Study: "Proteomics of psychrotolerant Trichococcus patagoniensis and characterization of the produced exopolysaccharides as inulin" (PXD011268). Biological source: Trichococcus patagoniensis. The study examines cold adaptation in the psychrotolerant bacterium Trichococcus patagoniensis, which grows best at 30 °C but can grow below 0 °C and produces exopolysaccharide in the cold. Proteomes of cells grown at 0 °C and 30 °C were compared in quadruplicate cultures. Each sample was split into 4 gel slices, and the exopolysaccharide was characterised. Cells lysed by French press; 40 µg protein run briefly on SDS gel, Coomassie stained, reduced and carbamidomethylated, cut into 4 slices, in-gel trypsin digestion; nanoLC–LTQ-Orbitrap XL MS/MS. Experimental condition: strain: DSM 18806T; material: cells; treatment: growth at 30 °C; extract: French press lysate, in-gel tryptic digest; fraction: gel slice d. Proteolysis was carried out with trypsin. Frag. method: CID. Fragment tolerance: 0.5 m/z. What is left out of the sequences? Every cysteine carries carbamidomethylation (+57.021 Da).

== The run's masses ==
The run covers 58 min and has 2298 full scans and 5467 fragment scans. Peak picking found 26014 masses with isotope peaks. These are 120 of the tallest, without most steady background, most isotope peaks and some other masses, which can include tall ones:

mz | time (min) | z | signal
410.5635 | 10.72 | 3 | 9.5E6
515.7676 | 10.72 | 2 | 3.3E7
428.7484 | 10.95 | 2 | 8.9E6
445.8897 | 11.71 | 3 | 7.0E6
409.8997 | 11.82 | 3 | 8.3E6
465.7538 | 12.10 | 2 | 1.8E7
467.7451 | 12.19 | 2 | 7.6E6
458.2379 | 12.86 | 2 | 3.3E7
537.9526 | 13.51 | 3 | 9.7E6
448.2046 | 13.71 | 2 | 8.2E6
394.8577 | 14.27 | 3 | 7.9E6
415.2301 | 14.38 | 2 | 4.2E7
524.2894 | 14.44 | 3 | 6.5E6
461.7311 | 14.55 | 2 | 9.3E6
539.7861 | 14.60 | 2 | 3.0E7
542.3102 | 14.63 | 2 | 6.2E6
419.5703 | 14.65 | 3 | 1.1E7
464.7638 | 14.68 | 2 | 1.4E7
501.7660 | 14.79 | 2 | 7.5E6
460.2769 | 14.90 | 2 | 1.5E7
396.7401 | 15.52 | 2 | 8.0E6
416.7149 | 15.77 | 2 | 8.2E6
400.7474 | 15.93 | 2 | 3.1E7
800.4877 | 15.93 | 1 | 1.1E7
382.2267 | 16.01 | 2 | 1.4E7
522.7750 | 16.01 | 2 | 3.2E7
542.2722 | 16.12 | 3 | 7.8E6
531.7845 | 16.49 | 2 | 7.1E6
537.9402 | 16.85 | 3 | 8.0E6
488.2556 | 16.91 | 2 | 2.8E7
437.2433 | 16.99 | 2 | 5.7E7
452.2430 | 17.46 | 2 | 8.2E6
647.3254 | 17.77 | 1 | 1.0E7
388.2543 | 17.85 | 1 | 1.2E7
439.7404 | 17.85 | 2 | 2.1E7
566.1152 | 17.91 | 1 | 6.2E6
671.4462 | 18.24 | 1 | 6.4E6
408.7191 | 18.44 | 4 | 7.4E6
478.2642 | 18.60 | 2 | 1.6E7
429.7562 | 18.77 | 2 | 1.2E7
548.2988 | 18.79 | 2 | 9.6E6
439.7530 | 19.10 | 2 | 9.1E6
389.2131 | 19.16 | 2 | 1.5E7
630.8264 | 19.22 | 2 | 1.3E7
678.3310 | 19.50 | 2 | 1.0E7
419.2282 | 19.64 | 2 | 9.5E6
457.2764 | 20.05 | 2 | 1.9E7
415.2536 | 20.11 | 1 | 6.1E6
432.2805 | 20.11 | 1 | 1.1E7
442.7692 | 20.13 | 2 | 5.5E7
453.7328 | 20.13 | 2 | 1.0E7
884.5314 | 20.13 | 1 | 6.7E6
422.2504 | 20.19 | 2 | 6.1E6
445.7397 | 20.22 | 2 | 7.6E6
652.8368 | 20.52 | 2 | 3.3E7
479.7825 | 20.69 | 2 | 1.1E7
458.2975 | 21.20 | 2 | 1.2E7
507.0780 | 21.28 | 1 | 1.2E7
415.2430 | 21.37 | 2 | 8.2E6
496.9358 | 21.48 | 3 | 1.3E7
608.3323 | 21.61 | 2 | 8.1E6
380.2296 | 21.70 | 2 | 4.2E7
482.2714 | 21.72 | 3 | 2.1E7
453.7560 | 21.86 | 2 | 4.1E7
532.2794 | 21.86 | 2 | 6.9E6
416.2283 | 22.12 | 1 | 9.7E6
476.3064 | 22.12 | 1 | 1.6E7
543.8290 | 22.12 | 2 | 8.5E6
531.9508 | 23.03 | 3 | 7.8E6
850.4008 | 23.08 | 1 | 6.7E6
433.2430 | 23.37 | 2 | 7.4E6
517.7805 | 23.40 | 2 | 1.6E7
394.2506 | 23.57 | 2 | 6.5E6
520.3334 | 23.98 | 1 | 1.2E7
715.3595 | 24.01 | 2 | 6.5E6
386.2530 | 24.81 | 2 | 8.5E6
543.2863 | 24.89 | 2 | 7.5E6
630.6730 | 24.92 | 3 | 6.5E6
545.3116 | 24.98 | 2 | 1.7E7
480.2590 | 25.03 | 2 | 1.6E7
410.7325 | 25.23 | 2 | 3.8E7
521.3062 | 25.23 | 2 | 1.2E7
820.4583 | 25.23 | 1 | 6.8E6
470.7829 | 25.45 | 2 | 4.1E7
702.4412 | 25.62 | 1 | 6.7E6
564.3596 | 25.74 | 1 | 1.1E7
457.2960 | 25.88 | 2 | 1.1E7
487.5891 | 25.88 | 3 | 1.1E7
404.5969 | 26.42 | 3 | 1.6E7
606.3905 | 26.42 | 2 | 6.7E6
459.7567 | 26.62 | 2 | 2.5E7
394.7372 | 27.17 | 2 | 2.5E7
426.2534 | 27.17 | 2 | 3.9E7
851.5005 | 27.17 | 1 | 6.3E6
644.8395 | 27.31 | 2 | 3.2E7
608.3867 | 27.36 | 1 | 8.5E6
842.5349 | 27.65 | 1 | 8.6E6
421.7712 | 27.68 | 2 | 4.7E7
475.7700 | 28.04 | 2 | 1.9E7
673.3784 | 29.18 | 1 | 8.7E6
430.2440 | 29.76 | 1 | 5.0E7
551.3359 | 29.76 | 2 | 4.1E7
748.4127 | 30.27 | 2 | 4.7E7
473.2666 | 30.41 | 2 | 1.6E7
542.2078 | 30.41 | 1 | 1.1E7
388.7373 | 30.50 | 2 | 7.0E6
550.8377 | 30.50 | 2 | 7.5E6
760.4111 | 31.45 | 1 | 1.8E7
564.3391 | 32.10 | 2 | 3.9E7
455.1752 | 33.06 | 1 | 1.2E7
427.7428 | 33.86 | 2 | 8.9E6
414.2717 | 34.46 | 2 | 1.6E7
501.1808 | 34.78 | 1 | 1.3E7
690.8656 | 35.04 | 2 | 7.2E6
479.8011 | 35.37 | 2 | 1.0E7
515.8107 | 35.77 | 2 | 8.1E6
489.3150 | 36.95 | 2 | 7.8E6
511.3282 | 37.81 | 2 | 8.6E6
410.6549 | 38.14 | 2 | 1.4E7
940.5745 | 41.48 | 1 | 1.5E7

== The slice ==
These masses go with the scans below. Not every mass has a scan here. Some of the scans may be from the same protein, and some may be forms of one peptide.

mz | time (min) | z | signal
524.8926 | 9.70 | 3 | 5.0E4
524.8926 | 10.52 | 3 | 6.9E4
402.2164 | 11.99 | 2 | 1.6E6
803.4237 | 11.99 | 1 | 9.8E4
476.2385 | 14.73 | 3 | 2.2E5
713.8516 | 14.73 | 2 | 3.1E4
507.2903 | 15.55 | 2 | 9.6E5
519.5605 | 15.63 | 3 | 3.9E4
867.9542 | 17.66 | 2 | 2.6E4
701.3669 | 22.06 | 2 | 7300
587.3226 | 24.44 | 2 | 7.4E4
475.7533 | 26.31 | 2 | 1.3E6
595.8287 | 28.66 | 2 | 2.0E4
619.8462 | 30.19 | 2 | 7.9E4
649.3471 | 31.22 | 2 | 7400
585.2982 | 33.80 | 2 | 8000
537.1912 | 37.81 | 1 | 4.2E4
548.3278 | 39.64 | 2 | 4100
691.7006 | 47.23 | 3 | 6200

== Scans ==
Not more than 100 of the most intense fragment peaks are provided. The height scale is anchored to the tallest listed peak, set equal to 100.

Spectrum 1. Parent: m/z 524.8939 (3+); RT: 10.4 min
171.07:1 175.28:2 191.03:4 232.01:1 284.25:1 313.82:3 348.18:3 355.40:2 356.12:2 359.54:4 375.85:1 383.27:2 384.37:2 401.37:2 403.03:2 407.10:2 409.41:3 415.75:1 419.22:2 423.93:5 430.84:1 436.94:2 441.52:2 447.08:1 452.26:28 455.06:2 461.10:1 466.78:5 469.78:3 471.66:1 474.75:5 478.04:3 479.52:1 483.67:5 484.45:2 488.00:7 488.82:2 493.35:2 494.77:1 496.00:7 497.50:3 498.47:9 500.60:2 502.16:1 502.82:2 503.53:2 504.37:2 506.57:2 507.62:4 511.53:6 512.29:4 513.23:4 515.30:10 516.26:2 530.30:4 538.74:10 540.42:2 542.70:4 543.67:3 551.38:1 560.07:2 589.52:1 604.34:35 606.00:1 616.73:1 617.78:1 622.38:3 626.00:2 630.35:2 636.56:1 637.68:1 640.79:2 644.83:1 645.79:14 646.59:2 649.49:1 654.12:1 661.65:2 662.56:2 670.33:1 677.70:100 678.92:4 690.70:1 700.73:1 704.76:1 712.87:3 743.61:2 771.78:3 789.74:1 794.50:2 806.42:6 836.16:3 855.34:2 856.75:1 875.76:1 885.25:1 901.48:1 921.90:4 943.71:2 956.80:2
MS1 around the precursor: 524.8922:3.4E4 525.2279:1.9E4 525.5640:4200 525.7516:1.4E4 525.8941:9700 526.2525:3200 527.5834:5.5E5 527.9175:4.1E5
Top candidate: SMM[Oxidation]MQM[Oxidation]GQKPSER (confidence 60%) or SMM[Oxidation]M[Oxidation]QMGQKPSER (confidence 35%)
From: UPF0154 protein C8U37_10920 (C8U37_10920, A0A2T5IKA3)
Fragment matches (first sequence): 191.03 -> a2+; 348.18 -> b3-H2O+; 452.26 -> y11+++; 474.75 -> y8++; 538.74 -> y9++; 604.34 -> y10++; 677.70 -> y11++

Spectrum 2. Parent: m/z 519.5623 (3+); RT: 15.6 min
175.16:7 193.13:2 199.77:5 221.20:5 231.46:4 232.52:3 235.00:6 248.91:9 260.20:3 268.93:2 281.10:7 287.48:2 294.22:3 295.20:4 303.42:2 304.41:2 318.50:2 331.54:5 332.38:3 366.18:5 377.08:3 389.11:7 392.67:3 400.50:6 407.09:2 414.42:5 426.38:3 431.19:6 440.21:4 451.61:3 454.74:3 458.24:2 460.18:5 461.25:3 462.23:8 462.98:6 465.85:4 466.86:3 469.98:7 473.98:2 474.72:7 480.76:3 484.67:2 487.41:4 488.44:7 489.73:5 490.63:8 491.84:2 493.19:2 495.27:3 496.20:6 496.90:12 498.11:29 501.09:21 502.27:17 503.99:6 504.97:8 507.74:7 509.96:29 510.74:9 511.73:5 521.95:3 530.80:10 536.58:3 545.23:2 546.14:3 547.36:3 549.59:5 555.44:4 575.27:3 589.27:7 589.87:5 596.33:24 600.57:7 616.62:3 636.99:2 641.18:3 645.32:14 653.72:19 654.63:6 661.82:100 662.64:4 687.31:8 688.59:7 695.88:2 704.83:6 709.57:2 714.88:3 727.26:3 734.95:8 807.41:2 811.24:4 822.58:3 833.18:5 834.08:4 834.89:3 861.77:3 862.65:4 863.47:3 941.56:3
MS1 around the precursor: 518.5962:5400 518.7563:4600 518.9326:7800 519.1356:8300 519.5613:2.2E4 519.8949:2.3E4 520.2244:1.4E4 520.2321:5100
Top candidate: SM[Oxidation]MMQMGQKPSER (confidence 98%)
From: UPF0154 protein C8U37_10920 (C8U37_10920, A0A2T5IKA3)
Fragment matches: 175.16 -> y1+; 235.00 -> b2+; 248.91 -> y6+++; 366.18 -> b3+; 462.23 -> b8-H2O++; 530.80 -> y9++; 596.33 -> y10++; 661.82 -> y11++

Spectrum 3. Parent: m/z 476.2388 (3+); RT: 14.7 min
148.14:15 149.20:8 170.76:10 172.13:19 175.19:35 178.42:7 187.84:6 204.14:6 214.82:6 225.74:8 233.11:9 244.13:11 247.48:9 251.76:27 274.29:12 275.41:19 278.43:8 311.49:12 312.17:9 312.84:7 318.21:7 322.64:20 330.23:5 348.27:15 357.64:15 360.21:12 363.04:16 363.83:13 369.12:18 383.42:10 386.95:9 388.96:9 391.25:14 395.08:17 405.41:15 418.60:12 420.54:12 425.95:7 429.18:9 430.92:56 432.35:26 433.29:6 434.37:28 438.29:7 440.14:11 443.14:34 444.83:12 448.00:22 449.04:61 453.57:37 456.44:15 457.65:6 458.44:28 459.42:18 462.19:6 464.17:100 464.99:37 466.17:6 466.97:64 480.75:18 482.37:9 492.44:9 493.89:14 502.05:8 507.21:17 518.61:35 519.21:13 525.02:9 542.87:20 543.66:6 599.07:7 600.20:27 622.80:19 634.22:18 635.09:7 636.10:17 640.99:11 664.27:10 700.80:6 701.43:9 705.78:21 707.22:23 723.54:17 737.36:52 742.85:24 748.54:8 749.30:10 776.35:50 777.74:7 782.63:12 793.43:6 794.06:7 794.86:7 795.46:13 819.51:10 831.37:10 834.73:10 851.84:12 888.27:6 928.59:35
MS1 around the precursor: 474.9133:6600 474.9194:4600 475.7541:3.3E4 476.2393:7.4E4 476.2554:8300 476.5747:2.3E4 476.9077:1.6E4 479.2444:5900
Top candidate: SRLVSM[Oxidation]TDM[Oxidation]LNK (confidence 95%)
From: Fructose-bisphosphate aldolase (C8U37_11733, A0A2T5IF45)
Fragment matches: 187.84 -> y3++; 244.13 -> b2+; 369.12 -> y6++; 438.29 -> b4-H2O+; 443.14 -> y7++; 453.57 -> b8++; 456.44 -> b4+; 640.99 -> b11++; 737.36 -> y6+

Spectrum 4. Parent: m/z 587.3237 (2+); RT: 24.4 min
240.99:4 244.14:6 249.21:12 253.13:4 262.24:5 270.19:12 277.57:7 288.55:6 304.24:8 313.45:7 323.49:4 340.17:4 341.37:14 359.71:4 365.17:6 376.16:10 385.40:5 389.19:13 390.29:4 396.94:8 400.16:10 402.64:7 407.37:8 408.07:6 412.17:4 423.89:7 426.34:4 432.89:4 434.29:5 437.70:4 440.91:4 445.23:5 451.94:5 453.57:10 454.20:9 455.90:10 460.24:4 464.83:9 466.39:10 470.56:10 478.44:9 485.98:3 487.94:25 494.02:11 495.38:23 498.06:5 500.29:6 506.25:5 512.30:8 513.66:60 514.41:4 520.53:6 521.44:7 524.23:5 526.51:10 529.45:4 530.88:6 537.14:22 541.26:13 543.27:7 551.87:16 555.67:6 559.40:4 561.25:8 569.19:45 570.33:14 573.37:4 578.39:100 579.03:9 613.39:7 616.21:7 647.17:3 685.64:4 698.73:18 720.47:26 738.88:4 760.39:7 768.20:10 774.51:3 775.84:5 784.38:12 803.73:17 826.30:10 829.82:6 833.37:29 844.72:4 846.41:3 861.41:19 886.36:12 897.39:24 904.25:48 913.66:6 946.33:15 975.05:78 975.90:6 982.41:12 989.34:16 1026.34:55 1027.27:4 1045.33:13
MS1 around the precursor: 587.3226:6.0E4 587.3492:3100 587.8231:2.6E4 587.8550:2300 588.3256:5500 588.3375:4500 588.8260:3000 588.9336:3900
Top candidate: VVAAIKDSLEE (confidence 98%)
From: Histidine triad (HIT) family protein (C8U37_10139, A0A2T5IQU2)
Fragment matches: 270.19 -> b3+; 454.20 -> b5+; 513.66 -> b10++; 578.39 -> p-H2O++; 784.38 -> b8+; 833.37 -> y7+; 886.36 -> y8-H2O+; 897.39 -> b9+; 904.25 -> y8+; 975.05 -> y9+; 975.90 -> y9+ isotope; 1026.34 -> b10+; 1027.27 -> b10+ isotope

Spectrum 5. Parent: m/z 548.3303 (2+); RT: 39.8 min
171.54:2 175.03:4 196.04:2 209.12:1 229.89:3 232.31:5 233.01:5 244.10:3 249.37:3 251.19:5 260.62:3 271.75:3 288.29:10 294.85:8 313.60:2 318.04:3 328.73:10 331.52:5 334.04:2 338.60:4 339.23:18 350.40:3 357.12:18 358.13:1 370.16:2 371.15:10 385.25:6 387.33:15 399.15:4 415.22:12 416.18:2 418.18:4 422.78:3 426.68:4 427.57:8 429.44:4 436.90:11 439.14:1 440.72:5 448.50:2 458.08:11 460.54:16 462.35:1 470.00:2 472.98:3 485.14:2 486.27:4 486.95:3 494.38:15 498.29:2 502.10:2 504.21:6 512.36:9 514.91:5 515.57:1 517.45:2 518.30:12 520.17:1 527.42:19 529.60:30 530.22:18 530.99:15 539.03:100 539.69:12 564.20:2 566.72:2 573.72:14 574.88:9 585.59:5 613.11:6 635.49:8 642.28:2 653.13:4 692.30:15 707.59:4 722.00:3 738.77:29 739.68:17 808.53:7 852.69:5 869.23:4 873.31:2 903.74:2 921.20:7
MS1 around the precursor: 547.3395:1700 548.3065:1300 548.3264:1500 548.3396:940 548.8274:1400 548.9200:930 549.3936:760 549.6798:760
Top candidate: QDIPLAAVLR (confidence 99%)
From: ATP-dependent helicase/nuclease subunit A (addA, A0A2T5IL05)
Fragment matches: 175.03 -> y1+; 244.10 -> b2+; 288.29 -> y2+; 339.23 -> b3-H2O+; 357.12 -> b3+; 358.13 -> b3+ isotope; 387.33 -> y3+; 512.36 -> y5-NH3+; 529.60 -> y5+; 539.03 -> p-H2O++; 692.30 -> b7-NH3+; 808.53 -> b8+; 852.69 -> y8+

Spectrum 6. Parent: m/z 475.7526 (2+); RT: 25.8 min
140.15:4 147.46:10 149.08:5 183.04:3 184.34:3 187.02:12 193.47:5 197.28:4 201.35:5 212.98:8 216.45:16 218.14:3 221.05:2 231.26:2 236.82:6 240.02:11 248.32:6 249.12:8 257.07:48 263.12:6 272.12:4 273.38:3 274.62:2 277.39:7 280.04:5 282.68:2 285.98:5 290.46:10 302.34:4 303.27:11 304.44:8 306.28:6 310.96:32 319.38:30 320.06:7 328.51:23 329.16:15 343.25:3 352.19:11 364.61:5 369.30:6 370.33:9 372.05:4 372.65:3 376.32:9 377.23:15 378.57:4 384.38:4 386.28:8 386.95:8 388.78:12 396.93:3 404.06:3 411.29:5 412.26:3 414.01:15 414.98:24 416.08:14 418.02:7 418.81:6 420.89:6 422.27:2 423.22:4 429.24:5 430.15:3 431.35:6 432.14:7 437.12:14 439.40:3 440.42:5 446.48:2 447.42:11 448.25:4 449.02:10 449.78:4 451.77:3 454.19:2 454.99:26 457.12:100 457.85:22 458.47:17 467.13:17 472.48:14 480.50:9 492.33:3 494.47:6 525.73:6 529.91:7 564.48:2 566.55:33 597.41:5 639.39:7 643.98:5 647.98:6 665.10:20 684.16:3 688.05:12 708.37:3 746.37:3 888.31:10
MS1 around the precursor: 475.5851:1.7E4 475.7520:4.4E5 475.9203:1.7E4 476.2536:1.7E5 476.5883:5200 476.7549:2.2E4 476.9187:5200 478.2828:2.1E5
Top candidate: unassigned

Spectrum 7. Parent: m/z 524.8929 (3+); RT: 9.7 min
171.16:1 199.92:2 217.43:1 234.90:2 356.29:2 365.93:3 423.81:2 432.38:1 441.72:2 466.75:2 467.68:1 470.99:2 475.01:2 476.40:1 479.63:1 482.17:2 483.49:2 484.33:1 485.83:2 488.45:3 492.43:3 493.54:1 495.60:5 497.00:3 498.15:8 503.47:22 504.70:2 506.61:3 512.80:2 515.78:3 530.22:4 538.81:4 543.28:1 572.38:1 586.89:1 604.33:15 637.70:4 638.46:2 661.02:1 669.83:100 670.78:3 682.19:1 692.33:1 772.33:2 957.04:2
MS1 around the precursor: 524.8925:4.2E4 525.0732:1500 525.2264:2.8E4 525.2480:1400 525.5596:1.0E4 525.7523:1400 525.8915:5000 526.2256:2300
Against scan 2, the neutral mass is about 15.99 Da heavier. Recurring here: scan 2's b2+ and b3+. Shifted by that mass, divided by the ion's charge: scan 2's y9++ to 538.81, y10++ to 604.33, y11++ to 669.83.
Top candidate: SM[Oxidation]MMQM[Oxidation]GQKPSER (confidence 80%) or SM[Oxidation]MM[Oxidation]QMGQKPSER (confidence 20%)
From: UPF0154 protein C8U37_10920 (C8U37_10920, A0A2T5IKA3)
Fragment matches (first sequence): 234.90 -> b2+; 365.93 -> b3+; 497.00 -> b4+; 538.81 -> y9++; 604.33 -> y10++; 669.83 -> y11++

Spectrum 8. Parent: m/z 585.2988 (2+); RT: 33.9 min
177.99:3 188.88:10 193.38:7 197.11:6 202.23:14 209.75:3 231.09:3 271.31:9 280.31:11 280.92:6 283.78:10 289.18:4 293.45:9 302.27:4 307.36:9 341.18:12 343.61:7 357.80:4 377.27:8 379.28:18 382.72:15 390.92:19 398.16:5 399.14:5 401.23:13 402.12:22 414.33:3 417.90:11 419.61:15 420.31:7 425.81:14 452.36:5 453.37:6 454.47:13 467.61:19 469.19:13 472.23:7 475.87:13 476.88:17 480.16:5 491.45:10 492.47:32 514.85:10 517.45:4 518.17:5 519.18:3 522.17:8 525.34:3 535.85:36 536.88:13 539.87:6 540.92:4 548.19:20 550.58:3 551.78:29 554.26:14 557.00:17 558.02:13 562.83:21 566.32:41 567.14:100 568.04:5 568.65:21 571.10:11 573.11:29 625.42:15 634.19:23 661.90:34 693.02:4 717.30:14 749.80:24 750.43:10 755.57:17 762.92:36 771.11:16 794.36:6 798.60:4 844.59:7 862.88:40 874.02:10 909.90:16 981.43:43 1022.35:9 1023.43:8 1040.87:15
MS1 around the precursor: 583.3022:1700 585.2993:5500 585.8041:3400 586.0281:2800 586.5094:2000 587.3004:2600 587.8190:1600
Top candidate: STAFETLICK (confidence 50%)
From: Glucitol operon activator protein GutM (C8U37_11153, A0A2T5IJG7), if the peptide is right
Fragment matches: 188.88 -> b2+; 518.17 -> b5-H2O+; 535.85 -> b5+; 536.88 -> b5+ isotope; 634.19 -> y5+; 762.92 -> y6+; 981.43 -> y8+

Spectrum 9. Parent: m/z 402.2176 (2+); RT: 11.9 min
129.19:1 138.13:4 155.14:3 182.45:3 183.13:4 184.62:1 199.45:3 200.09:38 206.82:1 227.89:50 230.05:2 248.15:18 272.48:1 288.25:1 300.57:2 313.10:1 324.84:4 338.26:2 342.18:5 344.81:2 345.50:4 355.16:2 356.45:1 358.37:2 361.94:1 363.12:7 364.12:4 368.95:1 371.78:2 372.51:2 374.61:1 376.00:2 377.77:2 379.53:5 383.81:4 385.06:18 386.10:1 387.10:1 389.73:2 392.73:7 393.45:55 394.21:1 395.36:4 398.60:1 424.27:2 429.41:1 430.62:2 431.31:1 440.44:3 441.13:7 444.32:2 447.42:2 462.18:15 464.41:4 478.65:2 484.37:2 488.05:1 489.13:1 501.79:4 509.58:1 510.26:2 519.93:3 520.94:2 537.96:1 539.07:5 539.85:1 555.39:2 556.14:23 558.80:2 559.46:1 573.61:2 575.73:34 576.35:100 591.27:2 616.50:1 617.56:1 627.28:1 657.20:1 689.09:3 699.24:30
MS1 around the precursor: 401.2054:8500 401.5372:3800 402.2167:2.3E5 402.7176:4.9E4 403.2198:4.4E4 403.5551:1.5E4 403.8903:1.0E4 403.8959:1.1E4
Top candidate: NLNVDTK (confidence 99%)
From: Large ribosomal subunit protein uL4 (rplD, A0A2T5IP90)
Fragment matches: 200.09 -> a2+; 227.89 -> b2+; 248.15 -> y2+; 342.18 -> b3+; 363.12 -> y3+; 393.45 -> p-H2O++; 441.13 -> b4+; 462.18 -> y4+; 556.14 -> b5+; 576.35 -> y5+

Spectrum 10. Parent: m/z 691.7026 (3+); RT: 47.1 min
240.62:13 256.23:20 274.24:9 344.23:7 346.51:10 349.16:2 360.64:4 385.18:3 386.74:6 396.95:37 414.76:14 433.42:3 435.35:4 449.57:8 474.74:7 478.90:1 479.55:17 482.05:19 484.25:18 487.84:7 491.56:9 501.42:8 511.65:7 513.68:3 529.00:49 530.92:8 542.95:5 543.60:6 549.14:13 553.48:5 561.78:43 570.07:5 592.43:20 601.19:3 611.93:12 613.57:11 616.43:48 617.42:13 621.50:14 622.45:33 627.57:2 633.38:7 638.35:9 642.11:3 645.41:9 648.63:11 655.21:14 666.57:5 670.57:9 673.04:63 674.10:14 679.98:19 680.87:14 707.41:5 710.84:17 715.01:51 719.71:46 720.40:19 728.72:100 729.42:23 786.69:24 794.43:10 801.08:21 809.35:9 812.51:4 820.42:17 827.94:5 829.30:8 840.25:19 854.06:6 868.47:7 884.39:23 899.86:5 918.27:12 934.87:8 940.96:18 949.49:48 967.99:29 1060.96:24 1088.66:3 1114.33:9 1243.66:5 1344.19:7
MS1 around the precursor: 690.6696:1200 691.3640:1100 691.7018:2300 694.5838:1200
Top candidate: unidentified

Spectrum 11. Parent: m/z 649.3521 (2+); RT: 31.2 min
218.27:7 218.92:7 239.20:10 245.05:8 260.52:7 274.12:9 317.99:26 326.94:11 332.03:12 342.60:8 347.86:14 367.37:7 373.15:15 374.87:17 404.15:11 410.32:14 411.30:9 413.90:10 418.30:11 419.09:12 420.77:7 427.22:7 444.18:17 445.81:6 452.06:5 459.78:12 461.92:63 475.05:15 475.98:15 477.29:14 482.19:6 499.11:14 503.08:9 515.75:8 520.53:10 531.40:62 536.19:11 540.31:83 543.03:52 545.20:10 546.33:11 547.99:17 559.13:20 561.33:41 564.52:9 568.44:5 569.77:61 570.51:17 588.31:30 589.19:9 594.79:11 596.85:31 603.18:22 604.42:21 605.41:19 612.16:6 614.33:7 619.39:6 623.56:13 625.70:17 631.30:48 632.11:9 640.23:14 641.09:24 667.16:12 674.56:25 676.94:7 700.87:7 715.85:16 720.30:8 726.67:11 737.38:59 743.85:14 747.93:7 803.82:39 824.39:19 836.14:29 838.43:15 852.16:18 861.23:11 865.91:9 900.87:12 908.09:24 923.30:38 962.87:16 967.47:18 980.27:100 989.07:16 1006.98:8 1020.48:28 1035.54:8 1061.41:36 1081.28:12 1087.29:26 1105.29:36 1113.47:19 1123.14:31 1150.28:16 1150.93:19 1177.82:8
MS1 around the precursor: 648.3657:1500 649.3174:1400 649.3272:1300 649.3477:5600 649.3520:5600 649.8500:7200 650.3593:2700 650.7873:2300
Top candidate: AFVGSVSNYVVR (confidence 99%)
From: Universal stress protein (C8U37_1294, A0A2T5I947)
Fragment matches: 218.92 -> b2+; 274.12 -> y2+; 317.99 -> b3+; 373.15 -> y3+; 374.87 -> b4+; 461.92 -> b5+; 536.19 -> y4+; 540.31 -> y10++; 543.03 -> b6-H2O+; 561.33 -> b6+; 640.23 -> p-H2O++; 720.30 -> y6-NH3+; 737.38 -> y6+; 836.14 -> y7+; 923.30 -> y8+; 980.27 -> y9+; 1105.29 -> b11-H2O+; 1123.14 -> b11+

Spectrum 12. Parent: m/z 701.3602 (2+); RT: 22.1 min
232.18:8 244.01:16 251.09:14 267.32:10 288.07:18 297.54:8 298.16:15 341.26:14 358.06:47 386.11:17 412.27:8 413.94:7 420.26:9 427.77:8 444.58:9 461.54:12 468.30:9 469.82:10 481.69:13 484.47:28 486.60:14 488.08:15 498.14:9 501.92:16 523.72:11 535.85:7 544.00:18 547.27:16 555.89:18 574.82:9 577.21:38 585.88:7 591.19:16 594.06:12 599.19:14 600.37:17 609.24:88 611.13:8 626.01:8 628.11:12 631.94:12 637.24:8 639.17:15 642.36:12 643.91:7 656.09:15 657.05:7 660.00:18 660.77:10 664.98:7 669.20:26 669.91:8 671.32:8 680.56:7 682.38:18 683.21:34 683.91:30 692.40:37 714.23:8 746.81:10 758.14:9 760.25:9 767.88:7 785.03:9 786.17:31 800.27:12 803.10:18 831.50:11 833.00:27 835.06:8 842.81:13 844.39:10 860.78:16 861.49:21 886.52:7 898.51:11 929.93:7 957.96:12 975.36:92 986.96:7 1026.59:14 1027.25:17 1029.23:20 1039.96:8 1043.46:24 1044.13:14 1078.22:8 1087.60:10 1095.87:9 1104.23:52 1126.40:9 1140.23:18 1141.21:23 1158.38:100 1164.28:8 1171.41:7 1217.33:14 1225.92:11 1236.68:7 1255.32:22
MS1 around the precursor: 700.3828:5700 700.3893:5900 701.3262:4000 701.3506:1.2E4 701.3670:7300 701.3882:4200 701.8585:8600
Top candidate: IALENDM[Oxidation]LQNPK (confidence 99%)
From: Ribosomal-protein-alanine N-acetyltransferase (C8U37_12918, A0A2T5I984)
Fragment matches: 244.01 -> y2+; 298.16 -> b3+; 358.06 -> y3+; 599.19 -> y5+; 609.24 -> y10++; 639.17 -> b6-NH3+; 656.09 -> b6+; 657.05 -> b6+ isotope; 692.40 -> p-H2O++; 786.17 -> b7-NH3+; 803.10 -> b7+; 975.36 -> y8+; 1027.25 -> b9-NH3+; 1104.23 -> y9+; 1158.38 -> b10+; 1217.33 -> y10+; 1255.32 -> b11+

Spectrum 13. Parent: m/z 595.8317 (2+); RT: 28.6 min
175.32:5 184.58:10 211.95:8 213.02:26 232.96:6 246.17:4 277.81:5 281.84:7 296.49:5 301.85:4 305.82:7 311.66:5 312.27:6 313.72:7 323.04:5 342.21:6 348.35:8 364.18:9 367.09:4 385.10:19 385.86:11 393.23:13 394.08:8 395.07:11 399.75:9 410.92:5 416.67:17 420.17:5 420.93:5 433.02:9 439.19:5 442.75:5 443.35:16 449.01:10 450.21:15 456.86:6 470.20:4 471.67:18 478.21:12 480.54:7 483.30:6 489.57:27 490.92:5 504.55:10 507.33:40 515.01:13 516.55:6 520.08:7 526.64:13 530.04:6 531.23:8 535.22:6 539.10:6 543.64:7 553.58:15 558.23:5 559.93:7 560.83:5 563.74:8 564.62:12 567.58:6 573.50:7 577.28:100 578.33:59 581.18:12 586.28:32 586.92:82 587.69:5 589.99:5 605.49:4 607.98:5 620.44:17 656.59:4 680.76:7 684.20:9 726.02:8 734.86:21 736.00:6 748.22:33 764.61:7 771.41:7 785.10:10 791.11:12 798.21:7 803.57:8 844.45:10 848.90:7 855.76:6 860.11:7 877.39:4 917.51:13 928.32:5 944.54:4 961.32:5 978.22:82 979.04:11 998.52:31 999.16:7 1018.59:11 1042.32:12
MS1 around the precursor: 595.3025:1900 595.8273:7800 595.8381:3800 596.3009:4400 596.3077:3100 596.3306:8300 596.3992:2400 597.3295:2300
Top candidate: IVTEQLNFAR (confidence 99%)
From: ATP-dependent helicase/nuclease subunit A (addA, A0A2T5IL05)
Fragment matches: 175.32 -> y1+; 213.02 -> b2+; 246.17 -> y2+; 393.23 -> y3+; 443.35 -> b4+; 507.33 -> y4+; 586.92 -> p-H2O++; 620.44 -> y5+; 684.20 -> b6+; 748.22 -> y6+; 877.39 -> y7+; 978.22 -> y8+; 979.04 -> y8+ isotope; 998.52 -> b9-H2O+

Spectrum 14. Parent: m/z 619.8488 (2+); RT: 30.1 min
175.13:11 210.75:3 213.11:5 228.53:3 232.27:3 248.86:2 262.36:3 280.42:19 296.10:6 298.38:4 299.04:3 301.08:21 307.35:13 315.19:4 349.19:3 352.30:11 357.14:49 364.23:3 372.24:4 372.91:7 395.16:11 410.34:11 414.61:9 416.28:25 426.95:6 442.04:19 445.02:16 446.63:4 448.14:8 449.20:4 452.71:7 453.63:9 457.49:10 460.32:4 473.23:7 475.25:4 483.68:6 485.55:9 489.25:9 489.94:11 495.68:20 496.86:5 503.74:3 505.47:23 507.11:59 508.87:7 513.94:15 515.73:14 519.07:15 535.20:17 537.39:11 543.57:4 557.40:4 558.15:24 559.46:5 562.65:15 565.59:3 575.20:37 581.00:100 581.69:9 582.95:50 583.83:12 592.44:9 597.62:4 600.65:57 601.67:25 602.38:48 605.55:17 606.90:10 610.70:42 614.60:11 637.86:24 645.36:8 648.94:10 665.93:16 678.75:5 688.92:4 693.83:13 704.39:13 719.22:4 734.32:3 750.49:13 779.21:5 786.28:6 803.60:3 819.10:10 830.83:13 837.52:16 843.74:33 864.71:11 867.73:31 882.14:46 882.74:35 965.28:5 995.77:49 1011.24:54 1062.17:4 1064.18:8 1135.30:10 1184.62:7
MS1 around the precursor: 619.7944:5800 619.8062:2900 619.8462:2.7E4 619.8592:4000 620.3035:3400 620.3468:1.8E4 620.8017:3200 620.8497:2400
Top candidate: none found

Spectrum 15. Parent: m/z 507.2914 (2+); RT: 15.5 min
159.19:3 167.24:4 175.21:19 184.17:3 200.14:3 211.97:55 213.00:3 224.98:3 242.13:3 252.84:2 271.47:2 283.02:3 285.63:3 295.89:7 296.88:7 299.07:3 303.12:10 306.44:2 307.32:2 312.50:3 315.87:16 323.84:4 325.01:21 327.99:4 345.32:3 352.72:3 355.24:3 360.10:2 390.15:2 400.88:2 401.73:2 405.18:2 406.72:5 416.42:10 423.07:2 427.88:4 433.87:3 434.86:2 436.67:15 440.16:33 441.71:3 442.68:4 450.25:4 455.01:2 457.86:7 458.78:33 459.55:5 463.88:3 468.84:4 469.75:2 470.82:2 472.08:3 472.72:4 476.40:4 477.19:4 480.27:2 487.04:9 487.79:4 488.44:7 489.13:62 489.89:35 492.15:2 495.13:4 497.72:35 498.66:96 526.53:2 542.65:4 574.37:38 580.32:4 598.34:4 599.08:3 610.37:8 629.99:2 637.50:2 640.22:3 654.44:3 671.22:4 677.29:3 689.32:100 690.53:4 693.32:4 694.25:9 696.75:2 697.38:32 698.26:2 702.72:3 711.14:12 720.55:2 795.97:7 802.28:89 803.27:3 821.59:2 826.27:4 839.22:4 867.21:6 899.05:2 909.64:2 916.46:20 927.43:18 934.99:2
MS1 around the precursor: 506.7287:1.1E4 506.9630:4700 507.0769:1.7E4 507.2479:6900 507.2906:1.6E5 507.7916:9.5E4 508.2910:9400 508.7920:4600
Top candidate: PNIDSAIKR (confidence 99%)
From: Small ribosomal subunit protein bS20 (rpsT, A0A2T5IRE7)
Fragment matches: 175.21 -> y1+; 211.97 -> b2+; 303.12 -> y2+; 325.01 -> b3+; 416.42 -> y3+; 423.07 -> b4-NH3+; 440.16 -> b4+; 458.78 -> y8++; 487.04 -> y4+; 498.66 -> p-H2O++; 574.37 -> y5+; 598.34 -> b6+; 689.32 -> y6+; 693.32 -> b7-H2O+; 694.25 -> b7-NH3+; 711.14 -> b7+; 802.28 -> y7+; 803.27 -> y7+ isotope; 916.46 -> y8+

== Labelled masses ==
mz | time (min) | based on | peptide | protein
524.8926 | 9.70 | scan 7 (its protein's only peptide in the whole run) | SM[Oxidation]MMQM[Oxidation]GQKPSER (site uncertain) | UPF0154 protein C8U37_10920 (A0A2T5IKA3) (rests on one peptide)
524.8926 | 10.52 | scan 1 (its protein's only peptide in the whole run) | SMM[Oxidation]MQM[Oxidation]GQKPSER (site uncertain) | UPF0154 protein C8U37_10920 (A0A2T5IKA3) (rests on one peptide)
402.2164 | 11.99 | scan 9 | NLNVDTK | rplD
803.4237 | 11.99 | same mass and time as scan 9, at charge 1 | NLNVDTK | rplD
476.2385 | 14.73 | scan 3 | SRLVSM[Oxidation]TDM[Oxidation]LNK | Fructose-bisphosphate aldolase (A0A2T5IF45)
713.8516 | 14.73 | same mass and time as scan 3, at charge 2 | SRLVSM[Oxidation]TDM[Oxidation]LNK | Fructose-bisphosphate aldolase (A0A2T5IF45)
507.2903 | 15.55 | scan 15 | PNIDSAIKR | rpsT
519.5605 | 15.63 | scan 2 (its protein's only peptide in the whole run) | SM[Oxidation]MMQMGQKPSER | UPF0154 protein C8U37_10920 (A0A2T5IKA3) (rests on one peptide)
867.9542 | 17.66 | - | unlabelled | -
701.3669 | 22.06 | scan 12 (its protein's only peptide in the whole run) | IALENDM[Oxidation]LQNPK | Ribosomal-protein-alanine N-acetyltransferase (A0A2T5I984) (rests on one peptide)
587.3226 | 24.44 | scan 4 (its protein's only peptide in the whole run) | VVAAIKDSLEE | Histidine triad (HIT) family protein (A0A2T5IQU2) (rests on one peptide)
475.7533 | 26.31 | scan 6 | unlabelled | -
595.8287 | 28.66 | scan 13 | IVTEQLNFAR | addA
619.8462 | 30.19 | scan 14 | unlabelled | -
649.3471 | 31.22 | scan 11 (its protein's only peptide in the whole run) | AFVGSVSNYVVR | Universal stress protein (A0A2T5I947) (rests on one peptide)
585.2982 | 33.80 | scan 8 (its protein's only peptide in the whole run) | STAFETLICK (only a guess) | Glucitol operon activator protein GutM (A0A2T5IJG7), if the peptide is right (rests on one peptide)
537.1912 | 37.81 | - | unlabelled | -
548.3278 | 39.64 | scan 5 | QDIPLAAVLR | addA
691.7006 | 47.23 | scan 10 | unlabelled | -

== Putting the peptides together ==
- Scans 5 and 13: 2 peptides of ATP-dependent helicase/nuclease subunit A (addA, A0A2T5IL05). These scans cover residues 284-293 and 654-663 of its 1270 residues.